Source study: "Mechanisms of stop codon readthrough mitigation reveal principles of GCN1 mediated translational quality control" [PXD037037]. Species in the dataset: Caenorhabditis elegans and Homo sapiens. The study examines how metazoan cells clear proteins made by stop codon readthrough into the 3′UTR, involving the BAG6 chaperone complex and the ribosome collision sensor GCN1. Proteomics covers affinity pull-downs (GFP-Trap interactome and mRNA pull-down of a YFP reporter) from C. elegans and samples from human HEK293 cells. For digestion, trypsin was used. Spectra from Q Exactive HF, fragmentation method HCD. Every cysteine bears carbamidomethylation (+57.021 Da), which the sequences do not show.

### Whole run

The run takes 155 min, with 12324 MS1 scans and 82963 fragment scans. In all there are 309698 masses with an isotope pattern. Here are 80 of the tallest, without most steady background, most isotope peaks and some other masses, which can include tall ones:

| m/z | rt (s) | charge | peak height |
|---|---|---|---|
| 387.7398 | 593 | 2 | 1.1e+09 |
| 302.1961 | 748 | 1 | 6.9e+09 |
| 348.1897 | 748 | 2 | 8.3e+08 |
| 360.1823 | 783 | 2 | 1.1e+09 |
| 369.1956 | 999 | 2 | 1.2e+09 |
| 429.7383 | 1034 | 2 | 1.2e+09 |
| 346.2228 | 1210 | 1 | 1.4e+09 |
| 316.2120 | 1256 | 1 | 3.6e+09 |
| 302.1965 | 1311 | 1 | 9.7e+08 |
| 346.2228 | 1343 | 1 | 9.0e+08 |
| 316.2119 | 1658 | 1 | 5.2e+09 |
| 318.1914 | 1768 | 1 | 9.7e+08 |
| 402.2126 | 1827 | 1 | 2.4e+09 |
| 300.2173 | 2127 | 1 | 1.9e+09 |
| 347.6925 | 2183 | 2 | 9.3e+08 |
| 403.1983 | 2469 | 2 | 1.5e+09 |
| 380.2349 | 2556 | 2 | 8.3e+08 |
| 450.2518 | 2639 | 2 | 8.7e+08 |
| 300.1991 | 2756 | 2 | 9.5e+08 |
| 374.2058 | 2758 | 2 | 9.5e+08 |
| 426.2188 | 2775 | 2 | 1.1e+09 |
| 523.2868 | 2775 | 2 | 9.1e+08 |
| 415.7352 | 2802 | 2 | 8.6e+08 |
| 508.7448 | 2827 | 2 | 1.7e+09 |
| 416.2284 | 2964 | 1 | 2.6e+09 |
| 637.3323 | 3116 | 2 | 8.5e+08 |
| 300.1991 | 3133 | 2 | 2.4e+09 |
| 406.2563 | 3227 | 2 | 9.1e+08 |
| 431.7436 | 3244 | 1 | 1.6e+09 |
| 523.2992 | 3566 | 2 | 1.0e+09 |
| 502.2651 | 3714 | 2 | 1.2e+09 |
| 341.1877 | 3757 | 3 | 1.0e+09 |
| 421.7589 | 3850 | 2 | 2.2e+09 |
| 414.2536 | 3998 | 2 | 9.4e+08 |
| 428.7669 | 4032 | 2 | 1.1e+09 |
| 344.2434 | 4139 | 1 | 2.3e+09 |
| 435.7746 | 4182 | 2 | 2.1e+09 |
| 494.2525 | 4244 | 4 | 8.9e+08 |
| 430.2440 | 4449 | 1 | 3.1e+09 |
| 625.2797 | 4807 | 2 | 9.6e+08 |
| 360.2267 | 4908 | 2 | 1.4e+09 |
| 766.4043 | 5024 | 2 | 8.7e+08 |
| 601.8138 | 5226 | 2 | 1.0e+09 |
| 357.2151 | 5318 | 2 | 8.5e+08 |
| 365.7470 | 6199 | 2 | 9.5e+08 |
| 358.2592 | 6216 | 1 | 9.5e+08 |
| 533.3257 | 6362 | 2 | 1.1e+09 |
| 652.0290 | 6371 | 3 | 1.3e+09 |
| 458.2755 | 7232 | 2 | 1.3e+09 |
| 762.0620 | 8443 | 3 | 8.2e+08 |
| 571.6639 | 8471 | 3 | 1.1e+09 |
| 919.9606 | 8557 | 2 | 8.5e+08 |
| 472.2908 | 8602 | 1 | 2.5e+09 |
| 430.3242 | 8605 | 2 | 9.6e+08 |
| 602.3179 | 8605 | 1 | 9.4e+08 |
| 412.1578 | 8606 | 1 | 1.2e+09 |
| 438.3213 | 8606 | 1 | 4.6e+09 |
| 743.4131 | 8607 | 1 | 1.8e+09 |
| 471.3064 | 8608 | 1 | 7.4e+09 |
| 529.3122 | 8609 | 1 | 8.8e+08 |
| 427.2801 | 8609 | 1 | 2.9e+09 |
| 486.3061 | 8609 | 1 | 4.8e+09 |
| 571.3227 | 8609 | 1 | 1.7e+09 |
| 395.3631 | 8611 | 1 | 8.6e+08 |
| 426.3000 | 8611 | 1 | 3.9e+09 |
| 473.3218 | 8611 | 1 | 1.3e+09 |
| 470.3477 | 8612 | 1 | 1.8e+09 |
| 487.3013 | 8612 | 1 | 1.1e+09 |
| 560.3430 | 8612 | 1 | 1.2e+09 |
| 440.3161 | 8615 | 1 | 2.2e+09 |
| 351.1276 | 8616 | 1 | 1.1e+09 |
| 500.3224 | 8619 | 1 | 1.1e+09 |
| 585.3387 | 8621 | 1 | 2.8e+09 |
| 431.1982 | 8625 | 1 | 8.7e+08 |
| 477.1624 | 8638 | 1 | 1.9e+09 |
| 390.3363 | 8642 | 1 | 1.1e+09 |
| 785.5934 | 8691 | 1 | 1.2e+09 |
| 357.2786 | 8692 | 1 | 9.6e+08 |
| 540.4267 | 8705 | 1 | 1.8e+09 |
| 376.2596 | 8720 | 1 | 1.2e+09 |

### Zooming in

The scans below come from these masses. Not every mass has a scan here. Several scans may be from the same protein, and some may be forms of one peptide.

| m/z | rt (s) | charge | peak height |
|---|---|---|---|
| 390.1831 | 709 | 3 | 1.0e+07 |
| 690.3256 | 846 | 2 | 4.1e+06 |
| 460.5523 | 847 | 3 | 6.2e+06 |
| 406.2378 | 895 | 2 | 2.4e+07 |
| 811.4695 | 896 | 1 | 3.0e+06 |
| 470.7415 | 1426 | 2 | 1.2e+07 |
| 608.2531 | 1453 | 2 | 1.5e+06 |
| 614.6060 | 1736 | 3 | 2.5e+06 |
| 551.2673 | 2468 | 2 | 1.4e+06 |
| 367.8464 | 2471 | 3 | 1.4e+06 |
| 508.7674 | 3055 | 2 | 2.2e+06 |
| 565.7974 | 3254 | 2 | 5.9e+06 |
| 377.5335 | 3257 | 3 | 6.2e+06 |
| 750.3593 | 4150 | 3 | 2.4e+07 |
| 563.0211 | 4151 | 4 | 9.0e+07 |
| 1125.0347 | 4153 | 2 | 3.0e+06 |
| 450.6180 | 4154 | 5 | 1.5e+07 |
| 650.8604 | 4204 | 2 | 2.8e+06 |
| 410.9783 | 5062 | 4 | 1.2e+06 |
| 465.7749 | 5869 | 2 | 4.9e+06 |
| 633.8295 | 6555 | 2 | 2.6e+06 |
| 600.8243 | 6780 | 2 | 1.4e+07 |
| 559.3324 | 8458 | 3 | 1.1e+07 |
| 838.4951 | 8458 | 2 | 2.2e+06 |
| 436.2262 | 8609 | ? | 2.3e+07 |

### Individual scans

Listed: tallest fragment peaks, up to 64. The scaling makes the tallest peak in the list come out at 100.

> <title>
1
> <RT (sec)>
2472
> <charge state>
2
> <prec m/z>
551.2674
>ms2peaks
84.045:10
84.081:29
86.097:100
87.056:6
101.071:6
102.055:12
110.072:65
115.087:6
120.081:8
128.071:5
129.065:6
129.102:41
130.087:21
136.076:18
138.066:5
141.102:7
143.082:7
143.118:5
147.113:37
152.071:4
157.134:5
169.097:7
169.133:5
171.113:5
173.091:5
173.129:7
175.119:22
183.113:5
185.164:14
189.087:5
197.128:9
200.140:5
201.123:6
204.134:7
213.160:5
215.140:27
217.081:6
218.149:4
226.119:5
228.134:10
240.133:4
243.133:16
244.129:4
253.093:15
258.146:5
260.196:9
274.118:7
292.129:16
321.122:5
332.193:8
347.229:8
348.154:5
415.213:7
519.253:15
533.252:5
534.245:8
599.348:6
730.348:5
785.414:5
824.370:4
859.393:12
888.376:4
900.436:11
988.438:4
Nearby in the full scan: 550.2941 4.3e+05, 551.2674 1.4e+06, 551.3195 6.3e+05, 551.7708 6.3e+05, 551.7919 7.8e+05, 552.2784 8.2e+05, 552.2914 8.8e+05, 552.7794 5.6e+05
Putative peptide: IEELSDHMK, probability 99%
Assignments:
- 84.045: immonium E-18
- 84.081: immonium K-17
- 86.097: immonium L/I
- 102.055: immonium E
- 110.072: immonium H
- 129.102: y1-18
- 130.087: y1-17
- 147.113: y1
- 215.140: a2
- 243.133: b2
- 415.213: y3
- 730.348: y6
- 824.370: b7
- 859.393: y7
- 988.438: y8

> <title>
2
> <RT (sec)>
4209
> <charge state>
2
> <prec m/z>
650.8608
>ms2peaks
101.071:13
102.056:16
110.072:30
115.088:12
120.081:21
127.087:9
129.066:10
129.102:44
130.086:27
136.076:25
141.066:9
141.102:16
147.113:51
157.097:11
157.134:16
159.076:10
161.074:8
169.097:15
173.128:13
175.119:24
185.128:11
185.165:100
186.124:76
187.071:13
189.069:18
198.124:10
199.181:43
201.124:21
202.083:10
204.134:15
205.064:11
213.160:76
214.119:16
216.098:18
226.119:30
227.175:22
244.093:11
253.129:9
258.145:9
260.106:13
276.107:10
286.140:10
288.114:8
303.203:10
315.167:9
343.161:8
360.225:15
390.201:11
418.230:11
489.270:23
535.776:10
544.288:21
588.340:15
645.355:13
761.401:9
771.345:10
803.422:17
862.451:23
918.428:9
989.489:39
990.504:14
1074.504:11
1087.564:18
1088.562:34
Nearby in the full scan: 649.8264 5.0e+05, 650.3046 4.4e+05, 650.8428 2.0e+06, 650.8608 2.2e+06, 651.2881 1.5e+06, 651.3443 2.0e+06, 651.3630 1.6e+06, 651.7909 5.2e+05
Putative peptide: LVVGESQVENVK, probability 99%
Assignments:
- 101.071: immonium Q
- 102.056: immonium E
- 129.102: y1-18
- 130.086: y1-17
- 147.113: y1
- 185.165: a2
- 213.160: b2
- 286.140: internal-VGE
- 315.167: internal-SQV
- 343.161: internal-VEN
- 360.225: y3
- 489.270: y4
- 535.776: y10-18^2
- 588.340: y5
- 803.422: y7
- 989.489: y9
- 1088.562: y10

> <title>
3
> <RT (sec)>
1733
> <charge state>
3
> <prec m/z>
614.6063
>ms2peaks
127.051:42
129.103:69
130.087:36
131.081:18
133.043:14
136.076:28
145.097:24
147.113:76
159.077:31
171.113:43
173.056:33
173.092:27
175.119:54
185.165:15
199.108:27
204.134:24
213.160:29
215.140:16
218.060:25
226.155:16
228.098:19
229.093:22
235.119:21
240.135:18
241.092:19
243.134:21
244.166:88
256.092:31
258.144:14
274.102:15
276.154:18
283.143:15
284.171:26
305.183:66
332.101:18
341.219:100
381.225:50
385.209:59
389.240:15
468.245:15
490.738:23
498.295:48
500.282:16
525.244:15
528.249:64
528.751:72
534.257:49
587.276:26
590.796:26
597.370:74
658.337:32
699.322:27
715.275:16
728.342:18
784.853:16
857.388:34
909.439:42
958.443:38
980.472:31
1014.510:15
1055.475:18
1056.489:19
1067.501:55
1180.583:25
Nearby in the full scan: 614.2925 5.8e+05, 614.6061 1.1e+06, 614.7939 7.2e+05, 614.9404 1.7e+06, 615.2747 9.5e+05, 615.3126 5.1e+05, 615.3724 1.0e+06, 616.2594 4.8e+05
Putative peptide: GDTGNGCLSAGGHYNPHK, probability 99%
Assignments:
- 129.103: y1-18
- 130.087: y1-17
- 133.043: immonium C(cam)
- 136.076: immonium Y
- 147.113: y1
- 173.056: b2
- 229.093: internal-GNG
- 256.092: b3-18
- 274.102: b3
- 284.171: y2
- 332.101: internal-NGC
- 381.225: y3
- 490.738: y9^2
- 525.244: y10-18^2
- 534.257: y10^2
- 590.796: y11^2
- 658.337: y5
- 699.322: y13^2
- 784.853: y15^2
- 909.439: y8
- 980.472: y9
- 1067.501: y10
- 1180.583: y11

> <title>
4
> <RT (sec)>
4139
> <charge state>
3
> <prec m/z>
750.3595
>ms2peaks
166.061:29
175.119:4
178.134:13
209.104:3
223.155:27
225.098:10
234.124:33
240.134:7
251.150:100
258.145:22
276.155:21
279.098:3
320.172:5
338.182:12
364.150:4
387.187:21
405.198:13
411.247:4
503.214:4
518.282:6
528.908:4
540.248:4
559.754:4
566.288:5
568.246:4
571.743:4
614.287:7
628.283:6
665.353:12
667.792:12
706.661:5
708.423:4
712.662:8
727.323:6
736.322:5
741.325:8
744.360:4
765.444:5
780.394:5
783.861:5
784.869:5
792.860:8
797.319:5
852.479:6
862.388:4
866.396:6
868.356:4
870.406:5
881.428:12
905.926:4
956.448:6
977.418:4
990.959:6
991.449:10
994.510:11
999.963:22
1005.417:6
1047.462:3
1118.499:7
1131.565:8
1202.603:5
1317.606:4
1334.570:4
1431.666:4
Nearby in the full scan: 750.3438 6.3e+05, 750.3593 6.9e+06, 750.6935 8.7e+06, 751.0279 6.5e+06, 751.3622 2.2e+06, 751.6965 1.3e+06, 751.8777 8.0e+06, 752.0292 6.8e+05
Putative peptide: LHSTAGNHNDAHLTDFIEEK, probability 99%
Assignments:
- 209.104: internal-AH
- 223.155: a2
- 225.098: internal-HS
- 251.150: b2
- 258.145: y2-18
- 276.155: y2
- 320.172: b3-18
- 338.182: b3
- 364.150: internal-TDF
- 387.187: y3-18
- 405.198: y3
- 518.282: y4
- 559.754: b11^2
- 566.288: y9^2
- 628.283: b12^2
- 665.353: y5
- 712.662: y19^3
- 744.360: p-18^3
- 783.861: b15-18^2
- 784.869: y13^2
- 792.860: b15^2
- 866.396: b16^2
- 870.406: y15^2
- 881.428: y7
- 905.926: y16^2
- 956.448: y17^2
- 990.959: y18-18^2
- 991.449: y18-17^2
- 994.510: y8
- 999.963: y18^2
- 1047.462: b10
- 1118.499: b11
- 1131.565: y9
- 1202.603: y10
- 1431.666: y12

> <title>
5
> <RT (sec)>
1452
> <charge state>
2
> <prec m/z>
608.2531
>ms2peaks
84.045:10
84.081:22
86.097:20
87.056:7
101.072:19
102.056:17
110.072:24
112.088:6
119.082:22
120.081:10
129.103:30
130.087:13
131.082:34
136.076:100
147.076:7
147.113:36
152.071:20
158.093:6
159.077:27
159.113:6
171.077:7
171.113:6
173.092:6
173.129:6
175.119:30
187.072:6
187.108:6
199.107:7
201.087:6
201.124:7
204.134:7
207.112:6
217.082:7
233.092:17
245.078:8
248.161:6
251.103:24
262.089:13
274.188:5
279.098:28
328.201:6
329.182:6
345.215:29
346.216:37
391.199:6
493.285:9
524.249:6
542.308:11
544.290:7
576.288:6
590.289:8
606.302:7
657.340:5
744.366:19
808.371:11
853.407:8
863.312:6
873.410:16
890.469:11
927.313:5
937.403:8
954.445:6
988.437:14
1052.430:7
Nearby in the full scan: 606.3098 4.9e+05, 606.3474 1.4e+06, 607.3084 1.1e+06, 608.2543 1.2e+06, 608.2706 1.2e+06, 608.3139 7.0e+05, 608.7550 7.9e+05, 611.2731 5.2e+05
Putative peptide: YDESDNM[Oxidation]AVR, probability 99%
Assignments:
- 84.045: immonium E-18
- 87.056: immonium N
- 102.056: immonium E
- 112.088: immonium R-17
- 136.076: immonium Y
- 158.093: y1-17
- 175.119: y1
- 251.103: a2
- 274.188: y2
- 279.098: b2
- 328.201: y3-17
- 542.308: y5-64
- 606.302: y5
- 744.366: y7-64
- 808.371: y7
- 873.410: y8-64
- 937.403: y8
- 988.437: y9-64
- 1052.430: y9

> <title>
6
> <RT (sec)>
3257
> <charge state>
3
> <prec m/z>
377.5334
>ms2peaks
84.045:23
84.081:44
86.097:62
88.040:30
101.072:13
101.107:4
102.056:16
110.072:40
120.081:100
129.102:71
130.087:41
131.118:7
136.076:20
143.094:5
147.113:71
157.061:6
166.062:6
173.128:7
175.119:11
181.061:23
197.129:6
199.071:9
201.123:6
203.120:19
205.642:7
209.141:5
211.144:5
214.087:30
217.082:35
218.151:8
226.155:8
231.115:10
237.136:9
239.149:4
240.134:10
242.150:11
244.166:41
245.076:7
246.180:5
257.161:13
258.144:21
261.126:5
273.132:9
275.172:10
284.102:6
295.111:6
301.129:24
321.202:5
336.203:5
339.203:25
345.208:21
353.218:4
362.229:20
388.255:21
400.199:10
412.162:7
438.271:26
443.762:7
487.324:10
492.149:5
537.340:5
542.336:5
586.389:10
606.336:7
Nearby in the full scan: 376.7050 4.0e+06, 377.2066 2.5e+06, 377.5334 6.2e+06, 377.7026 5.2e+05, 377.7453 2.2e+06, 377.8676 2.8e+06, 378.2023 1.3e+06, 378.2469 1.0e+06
Putative peptide: DEYHVVLQK, probability 99%
Assignments:
- 84.045: immonium E-18
- 84.081: immonium K-17
- 86.097: immonium L/I
- 88.040: a1
- 101.072: immonium Q
- 101.107: immonium K
- 102.056: immonium E
- 110.072: immonium H
- 129.102: y1-18
- 130.087: y1-17
- 136.076: immonium Y
- 147.113: y1
- 217.082: a2
- 244.166: y4^2
- 245.076: b2
- 257.161: y2-18
- 258.144: y2-17
- 275.172: y2
- 336.203: internal-HVV
- 362.229: y6^2
- 388.255: y3
- 400.199: internal-YHV
- 443.762: y7^2
- 487.324: y4
- 586.389: y5

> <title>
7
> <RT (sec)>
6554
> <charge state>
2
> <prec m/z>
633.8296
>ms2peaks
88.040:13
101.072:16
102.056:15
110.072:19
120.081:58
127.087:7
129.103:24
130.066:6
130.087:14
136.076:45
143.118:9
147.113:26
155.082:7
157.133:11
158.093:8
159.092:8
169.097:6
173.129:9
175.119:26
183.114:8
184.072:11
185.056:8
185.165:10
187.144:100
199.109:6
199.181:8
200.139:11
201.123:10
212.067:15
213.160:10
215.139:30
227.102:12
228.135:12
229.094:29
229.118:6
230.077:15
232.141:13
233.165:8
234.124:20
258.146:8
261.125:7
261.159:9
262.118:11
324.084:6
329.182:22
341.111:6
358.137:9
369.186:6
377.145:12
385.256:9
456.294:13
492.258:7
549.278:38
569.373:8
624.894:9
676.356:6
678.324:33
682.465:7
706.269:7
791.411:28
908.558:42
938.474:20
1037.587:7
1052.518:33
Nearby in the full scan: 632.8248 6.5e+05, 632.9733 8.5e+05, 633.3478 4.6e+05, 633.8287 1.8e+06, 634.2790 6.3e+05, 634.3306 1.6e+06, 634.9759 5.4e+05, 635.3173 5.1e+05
Putative peptide: TINFIEGPYGR, probability 99%
Assignments:
- 102.056: immonium E
- 120.081: immonium F
- 127.087: internal-GP-28
- 136.076: immonium Y
- 155.082: internal-GP
- 158.093: y1-17
- 175.119: y1
- 187.144: a2
- 200.139: internal-IN-28
- 215.139: b2
- 228.135: internal-IN
- 232.141: y2
- 233.165: internal-FI-28
- 234.124: internal-NF-28
- 261.125: internal-PY
- 261.159: internal-FI
- 262.118: internal-NF
- 329.182: b3
- 492.258: y4
- 549.278: y5
- 678.324: y6
- 791.411: y7
- 938.474: y8
- 1052.518: y9

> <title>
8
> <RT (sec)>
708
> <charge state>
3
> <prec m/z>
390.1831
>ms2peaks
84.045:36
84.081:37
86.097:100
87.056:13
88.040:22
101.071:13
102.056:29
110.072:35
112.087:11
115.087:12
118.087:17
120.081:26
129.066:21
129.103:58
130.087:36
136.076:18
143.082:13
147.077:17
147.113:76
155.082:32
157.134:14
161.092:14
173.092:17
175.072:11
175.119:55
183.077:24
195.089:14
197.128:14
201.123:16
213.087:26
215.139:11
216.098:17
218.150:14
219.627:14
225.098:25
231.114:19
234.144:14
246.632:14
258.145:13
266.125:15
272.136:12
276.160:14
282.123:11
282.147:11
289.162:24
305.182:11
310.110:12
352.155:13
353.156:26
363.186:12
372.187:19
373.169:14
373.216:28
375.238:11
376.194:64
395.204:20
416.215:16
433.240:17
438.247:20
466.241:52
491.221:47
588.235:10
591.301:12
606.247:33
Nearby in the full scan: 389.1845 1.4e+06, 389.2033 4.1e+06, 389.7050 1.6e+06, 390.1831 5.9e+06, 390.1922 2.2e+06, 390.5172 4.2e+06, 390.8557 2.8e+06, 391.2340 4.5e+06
Putative peptide: LSHGAPDDSNR, probability 99%
Assignments:
- 86.097: immonium L/I
- 87.056: immonium N
- 88.040: immonium D
- 110.072: immonium H
- 112.087: immonium R-17
- 175.119: y1
- 201.123: b2
- 266.125: internal-HGA
- 272.136: y2-17
- 282.147: b6^2
- 289.162: y2
- 352.155: y6^2
- 353.156: internal-SHGA
- 376.194: y3
- 395.204: b4
- 438.247: a5
- 466.241: b5
- 491.221: y4
- 588.235: y5-18
- 606.247: y5

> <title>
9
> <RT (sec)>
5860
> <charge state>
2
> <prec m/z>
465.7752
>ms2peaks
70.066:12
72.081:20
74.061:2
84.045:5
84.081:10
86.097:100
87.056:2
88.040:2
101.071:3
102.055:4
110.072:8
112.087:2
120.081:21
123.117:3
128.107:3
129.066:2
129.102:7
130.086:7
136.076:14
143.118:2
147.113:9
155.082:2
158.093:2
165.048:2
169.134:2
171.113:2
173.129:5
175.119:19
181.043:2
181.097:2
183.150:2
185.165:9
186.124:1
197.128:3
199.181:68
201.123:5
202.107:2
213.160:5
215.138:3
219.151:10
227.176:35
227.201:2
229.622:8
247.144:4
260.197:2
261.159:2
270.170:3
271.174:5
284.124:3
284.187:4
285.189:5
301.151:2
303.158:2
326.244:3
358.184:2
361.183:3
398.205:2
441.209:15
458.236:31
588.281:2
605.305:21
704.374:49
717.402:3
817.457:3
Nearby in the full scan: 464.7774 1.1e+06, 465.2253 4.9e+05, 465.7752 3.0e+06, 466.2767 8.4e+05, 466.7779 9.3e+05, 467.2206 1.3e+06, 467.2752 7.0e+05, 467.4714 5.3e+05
Putative peptide: LIVFPGER, probability 99%
Assignments:
- 70.066: immonium P
- 72.081: immonium V
- 84.045: immonium E-18
- 86.097: immonium L/I
- 102.055: immonium E
- 112.087: immonium R-17
- 120.081: immonium F
- 155.082: internal-PG
- 158.093: y1-17
- 175.119: y1
- 185.165: internal-IV-28
- 199.181: a2
- 213.160: internal-IV
- 219.151: internal-VF-28
- 227.176: b2
- 229.622: y4^2
- 247.144: internal-VF
- 284.124: internal-PGE
- 303.158: y5^2
- 326.244: b3
- 361.183: y3
- 441.209: y4-17
- 458.236: y4
- 588.281: y5-17
- 605.305: y5
- 704.374: y6
- 817.457: y7

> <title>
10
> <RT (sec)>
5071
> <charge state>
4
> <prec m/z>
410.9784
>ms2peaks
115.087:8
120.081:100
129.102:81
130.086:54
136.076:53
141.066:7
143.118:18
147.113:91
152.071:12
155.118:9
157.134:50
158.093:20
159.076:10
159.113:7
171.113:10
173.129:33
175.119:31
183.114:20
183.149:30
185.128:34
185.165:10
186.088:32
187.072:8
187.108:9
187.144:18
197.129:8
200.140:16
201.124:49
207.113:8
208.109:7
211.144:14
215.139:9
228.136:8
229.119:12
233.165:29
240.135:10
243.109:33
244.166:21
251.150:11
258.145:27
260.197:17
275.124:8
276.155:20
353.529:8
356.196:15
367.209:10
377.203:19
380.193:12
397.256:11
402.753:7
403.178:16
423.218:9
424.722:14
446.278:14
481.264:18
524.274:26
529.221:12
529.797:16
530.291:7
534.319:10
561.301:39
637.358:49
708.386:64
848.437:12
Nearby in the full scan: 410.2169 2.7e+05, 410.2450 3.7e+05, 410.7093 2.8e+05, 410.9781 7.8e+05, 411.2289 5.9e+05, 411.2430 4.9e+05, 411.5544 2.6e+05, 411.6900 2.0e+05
Putative peptide: NAGLLNPLDAQHHLK, probability 99%
Assignments:
- 129.102: y1-18
- 130.086: y1-17
- 147.113: y1
- 158.093: a2
- 186.088: b2
- 243.109: b3
- 260.197: y2
- 353.529: y9^3
- 356.196: b4
- 367.209: y6^2
- 397.256: y3
- 424.722: y7^2
- 481.264: y8^2
- 534.319: y4
- 848.437: y7

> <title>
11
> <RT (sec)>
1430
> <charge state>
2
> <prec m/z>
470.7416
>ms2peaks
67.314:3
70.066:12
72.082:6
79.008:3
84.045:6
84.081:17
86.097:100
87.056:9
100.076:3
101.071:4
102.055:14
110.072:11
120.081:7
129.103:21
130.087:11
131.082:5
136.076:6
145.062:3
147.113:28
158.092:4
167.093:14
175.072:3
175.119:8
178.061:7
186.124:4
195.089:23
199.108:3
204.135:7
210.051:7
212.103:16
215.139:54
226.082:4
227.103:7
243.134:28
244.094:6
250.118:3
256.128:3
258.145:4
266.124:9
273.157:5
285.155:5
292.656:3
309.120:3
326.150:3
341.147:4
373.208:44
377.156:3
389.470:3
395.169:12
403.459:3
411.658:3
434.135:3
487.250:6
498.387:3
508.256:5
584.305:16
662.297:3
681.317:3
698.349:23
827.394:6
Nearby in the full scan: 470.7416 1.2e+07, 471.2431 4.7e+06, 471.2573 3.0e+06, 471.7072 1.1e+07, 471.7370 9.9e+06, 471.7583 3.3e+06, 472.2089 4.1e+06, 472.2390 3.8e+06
Putative peptide: LENPNPEK, probability 99%
Assignments:
- 70.066: immonium P
- 84.045: immonium E-18
- 84.081: immonium K-17
- 86.097: immonium L/I
- 87.056: immonium N
- 102.055: immonium E
- 129.103: y1-18
- 130.087: y1-17
- 147.113: y1
- 199.108: internal-PE-28
- 212.103: internal-NP
- 215.139: a2
- 226.082: internal-EN-18
- 227.103: internal-PE
- 243.134: b2
- 244.094: internal-EN
- 258.145: y2-18
- 292.656: y5^2
- 341.147: internal-ENP
- 373.208: y3
- 487.250: y4
- 584.305: y5
- 681.317: y6-17
- 698.349: y6
- 827.394: y7

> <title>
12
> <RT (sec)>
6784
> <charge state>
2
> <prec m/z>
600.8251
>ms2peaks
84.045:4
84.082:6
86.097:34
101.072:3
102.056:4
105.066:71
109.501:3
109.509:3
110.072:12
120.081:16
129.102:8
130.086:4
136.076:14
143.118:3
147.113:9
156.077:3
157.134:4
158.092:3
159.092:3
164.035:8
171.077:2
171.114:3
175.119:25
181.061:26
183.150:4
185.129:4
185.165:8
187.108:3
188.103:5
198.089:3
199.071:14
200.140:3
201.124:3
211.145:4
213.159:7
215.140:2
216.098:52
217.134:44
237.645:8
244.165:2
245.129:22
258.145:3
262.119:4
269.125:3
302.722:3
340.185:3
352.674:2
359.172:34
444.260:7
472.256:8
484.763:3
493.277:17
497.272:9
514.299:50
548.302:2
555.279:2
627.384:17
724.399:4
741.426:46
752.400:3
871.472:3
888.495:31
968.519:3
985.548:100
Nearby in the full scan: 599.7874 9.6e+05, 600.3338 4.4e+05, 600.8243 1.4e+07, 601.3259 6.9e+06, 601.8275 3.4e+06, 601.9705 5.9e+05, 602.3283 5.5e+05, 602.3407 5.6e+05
Putative peptide: SQPFNLPLER, probability 99%
Assignments:
- 84.045: immonium E-18
- 86.097: immonium L/I
- 101.072: immonium Q
- 102.056: immonium E
- 120.081: immonium F
- 158.092: y1-17
- 175.119: y1
- 183.150: internal-LP-28
- 188.103: a2
- 198.089: b2-18
- 199.071: b2-17
- 211.145: internal-LP
- 216.098: b2
- 217.134: internal-PF-28
- 245.129: internal-PF
- 262.119: internal-FN
- 340.185: internal-PLE
- 359.172: internal-PFN
- 472.256: internal-PFNL
- 484.763: y8-17^2
- 493.277: y8^2
- 497.272: y4-17
- 514.299: y4
- 548.302: y9-18^2
- 627.384: y5
- 724.399: y6-17
- 741.426: y6
- 871.472: y7-17
- 888.495: y7
- 968.519: y8-17
- 985.548: y8

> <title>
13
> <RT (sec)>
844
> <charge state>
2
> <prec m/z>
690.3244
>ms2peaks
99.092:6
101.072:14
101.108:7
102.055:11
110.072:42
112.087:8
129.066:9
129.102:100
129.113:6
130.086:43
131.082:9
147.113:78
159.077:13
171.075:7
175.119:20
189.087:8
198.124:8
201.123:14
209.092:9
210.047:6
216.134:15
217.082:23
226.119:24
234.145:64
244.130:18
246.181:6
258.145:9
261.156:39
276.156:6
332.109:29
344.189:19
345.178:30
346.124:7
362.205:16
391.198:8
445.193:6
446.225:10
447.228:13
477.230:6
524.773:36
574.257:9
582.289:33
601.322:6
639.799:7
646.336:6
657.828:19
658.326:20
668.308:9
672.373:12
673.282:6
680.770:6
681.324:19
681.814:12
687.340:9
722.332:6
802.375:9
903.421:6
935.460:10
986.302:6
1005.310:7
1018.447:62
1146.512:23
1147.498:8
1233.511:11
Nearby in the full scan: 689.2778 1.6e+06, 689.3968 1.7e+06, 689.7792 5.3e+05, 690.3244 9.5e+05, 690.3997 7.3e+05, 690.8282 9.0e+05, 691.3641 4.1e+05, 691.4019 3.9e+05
Putative peptide: TDDLGRGTSDQSK, probability 99%
Assignments:
- 101.072: immonium Q
- 101.108: immonium K
- 112.087: immonium R-17
- 129.102: y1-18
- 129.113: immonium R
- 130.086: y1-17
- 131.082: internal-GT-28
- 147.113: y1
- 159.077: internal-GT
- 189.087: a2
- 216.134: y2-18
- 217.082: b2
- 234.145: y2
- 332.109: b3
- 344.189: y3-18
- 345.178: y3-17
- 362.205: y3
- 445.193: b4
- 477.230: y4
- 524.773: y10^2
- 582.289: y11^2
- 639.799: y12^2
- 658.326: b6
- 681.324: p-18^2
- 681.814: p-17^2
- 722.332: y7
- 903.421: b9
- 935.460: y9
- 1018.447: b10
- 1146.512: b11

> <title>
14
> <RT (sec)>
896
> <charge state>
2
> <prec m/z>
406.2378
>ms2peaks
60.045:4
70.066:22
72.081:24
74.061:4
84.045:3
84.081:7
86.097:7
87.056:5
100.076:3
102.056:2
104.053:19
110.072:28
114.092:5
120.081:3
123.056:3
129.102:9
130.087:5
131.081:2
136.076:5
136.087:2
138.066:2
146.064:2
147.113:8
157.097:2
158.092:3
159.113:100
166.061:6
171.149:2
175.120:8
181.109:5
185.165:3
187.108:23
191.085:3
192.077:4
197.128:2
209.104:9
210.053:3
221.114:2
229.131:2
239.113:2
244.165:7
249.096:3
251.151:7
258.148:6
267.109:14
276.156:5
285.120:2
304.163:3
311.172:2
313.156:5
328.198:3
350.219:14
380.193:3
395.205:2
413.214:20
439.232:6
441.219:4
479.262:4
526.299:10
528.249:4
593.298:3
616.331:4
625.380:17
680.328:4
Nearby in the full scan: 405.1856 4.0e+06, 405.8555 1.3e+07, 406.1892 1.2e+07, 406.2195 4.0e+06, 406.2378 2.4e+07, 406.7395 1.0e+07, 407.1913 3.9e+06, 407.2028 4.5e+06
Putative peptide: SVVIHEK, probability 98%
Assignments:
- 60.045: a1
- 72.081: immonium V
- 84.045: immonium E-18
- 84.081: immonium K-17
- 86.097: immonium L/I
- 102.056: immonium E
- 110.072: immonium H
- 129.102: y1-18
- 130.087: y1-17
- 147.113: y1
- 159.113: a2
- 187.108: b2
- 239.113: internal-HE-28
- 249.096: internal-HE-18
- 251.151: internal-IH
- 258.148: y2-18
- 267.109: internal-HE
- 276.156: y2
- 350.219: internal-VIH
- 380.193: internal-IHE
- 395.205: y3-18
- 413.214: y3
- 479.262: internal-VIHE
- 526.299: y4

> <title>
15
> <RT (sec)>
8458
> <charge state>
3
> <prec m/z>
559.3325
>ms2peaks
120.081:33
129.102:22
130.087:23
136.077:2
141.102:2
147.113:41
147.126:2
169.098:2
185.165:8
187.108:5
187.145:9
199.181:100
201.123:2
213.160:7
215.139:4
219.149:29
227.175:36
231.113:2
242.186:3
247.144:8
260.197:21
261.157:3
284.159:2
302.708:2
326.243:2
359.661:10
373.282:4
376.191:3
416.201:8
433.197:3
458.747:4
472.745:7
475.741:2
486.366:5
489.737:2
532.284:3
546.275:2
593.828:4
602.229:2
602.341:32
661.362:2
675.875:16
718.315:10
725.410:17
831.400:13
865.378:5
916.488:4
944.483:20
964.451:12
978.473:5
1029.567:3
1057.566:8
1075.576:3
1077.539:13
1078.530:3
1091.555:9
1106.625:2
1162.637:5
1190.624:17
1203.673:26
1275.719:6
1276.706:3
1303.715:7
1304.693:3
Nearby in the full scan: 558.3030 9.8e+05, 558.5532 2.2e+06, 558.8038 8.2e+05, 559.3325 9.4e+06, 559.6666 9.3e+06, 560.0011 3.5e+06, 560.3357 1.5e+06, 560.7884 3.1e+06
Against scan 9, the neutral mass is about 745.44 Da heavier. Shared peaks include that scan's b2 and b3. Shifted by that mass, divided by the ion's charge: that scan's y3 to 1106.625 (y9 here), y4 to 1203.673 (y10 here), y4^2 to 602.341 (y10^2 here), y5^2 to 675.875 (y11^2 here).
Putative peptide: LIVFPGERYDILIK, probability 99%
Assignments:
- 120.081: immonium F
- 129.102: y1-18
- 130.087: y1-17
- 136.077: immonium Y
- 147.113: y1
- 185.165: internal-IV-28
- 187.145: y3^2
- 199.181: a2
- 213.160: internal-IV
- 219.149: internal-VF-28
- 227.175: b2
- 242.186: y2-18
- 247.144: internal-VF
- 260.197: y2
- 326.243: b3
- 373.282: y3
- 486.366: y4
- 593.828: y10-17^2
- 602.341: y10^2
- 675.875: y11^2
- 718.315: internal-PGERYD
- 725.410: y12^2
- 1106.625: y9
- 1190.624: b10
- 1203.673: y10
- 1275.719: a11
- 1303.715: b11

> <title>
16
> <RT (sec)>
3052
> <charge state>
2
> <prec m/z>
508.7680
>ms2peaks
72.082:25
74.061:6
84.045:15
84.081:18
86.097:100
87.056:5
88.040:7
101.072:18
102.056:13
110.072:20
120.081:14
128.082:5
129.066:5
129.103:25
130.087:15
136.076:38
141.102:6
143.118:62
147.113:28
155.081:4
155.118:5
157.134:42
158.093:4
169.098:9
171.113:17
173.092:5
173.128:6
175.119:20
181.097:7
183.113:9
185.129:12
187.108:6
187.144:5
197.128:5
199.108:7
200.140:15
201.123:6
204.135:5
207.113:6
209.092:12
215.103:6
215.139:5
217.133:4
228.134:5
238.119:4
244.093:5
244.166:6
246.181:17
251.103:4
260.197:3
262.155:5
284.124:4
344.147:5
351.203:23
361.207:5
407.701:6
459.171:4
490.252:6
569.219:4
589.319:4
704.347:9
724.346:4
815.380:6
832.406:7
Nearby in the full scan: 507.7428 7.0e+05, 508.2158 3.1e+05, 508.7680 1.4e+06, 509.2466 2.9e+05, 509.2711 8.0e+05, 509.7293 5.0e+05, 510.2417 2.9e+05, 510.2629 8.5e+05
Putative peptide: ALQDVEDVK, probability 99%
Assignments:
- 72.082: immonium V
- 84.045: immonium E-18
- 84.081: immonium K-17
- 86.097: immonium L/I
- 88.040: immonium D
- 101.072: immonium Q
- 102.056: immonium E
- 129.103: y1-18
- 130.087: y1-17
- 147.113: y1
- 157.134: a2
- 185.129: b2
- 246.181: y2
- 344.147: internal-DVE
- 361.207: y3
- 407.701: y7-18^2
- 459.171: internal-DVED
- 490.252: y4
- 589.319: y5
- 704.347: y6
- 815.380: y7-17
- 832.406: y7

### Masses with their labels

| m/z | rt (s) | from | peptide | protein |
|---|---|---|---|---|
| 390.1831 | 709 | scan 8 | LSHGAPDDSNR | sod-4 |
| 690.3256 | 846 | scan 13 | TDDLGRGTSDQSK | sod-4 |
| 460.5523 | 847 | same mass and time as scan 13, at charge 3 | TDDLGRGTSDQSK | sod-4 |
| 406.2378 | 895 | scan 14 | SVVIHEK | sod-4 |
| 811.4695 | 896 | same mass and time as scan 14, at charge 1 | SVVIHEK | sod-4 |
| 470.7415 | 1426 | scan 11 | LENPNPEK | Multicopper oxidase (Q19687) |
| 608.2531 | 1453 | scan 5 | YDESDNM[Oxidation]AVR | tin-44 |
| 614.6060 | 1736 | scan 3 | GDTGNGCLSAGGHYNPHK | sod-4 |
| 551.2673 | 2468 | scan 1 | IEELSDHMK | tin-44 |
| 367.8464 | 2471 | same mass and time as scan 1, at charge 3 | IEELSDHMK | tin-44 |
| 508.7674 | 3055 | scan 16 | ALQDVEDVK | hcp-2 |
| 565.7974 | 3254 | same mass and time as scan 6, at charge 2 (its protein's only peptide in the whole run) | DEYHVVLQK | hmg-5 (rests on one peptide) |
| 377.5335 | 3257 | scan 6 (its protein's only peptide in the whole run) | DEYHVVLQK | hmg-5 (rests on one peptide) |
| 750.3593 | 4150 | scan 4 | LHSTAGNHNDAHLTDFIEEK | ftn-2 |
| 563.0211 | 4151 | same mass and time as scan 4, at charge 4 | LHSTAGNHNDAHLTDFIEEK | ftn-2 |
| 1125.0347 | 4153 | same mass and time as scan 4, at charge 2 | LHSTAGNHNDAHLTDFIEEK | ftn-2 |
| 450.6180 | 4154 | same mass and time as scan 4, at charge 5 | LHSTAGNHNDAHLTDFIEEK | ftn-2 |
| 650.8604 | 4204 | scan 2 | LVVGESQVENVK | hcp-2 |
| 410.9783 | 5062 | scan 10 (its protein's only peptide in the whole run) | NAGLLNPLDAQHHLK | spot-1 (rests on one peptide) |
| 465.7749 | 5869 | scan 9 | LIVFPGER | Multicopper oxidase (Q19687) |
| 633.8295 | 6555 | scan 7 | TINFIEGPYGR | wago-4 |
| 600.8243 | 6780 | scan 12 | SQPFNLPLER | Multicopper oxidase (Q19687) |
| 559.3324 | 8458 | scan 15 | LIVFPGERYDILIK | Multicopper oxidase (Q19687) |
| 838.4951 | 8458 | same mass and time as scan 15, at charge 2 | LIVFPGERYDILIK | Multicopper oxidase (Q19687) |
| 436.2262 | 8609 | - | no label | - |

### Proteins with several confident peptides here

- Scans 1 and 5: 2 peptides of Probable mitochondrial import inner membrane translocase subunit tin-44 (tin-44, O02161). These scans cover residues 101-109 and 240-249 of its 425 residues.
- Scans 2 and 16: 2 peptides of HoloCentric chromosome binding Protein (hcp-2, Q22257). These scans cover residues 887-898 and 1002-1010 of its 1295 residues.
- Scans 3, 8, 13 and 14: 4 peptides of Extracellular superoxide dismutase [Cu-Zn] (sod-4, P34461). These scans cover residues 75-103 and 140-159 of its 221 residues.
- Scans 9, 11, 12 and 15: 4 peptides of Multicopper oxidase (CELE_F21D5.3, Q19687). These scans cover residues 308-317, 366-379 and 466-473 of its 743 residues.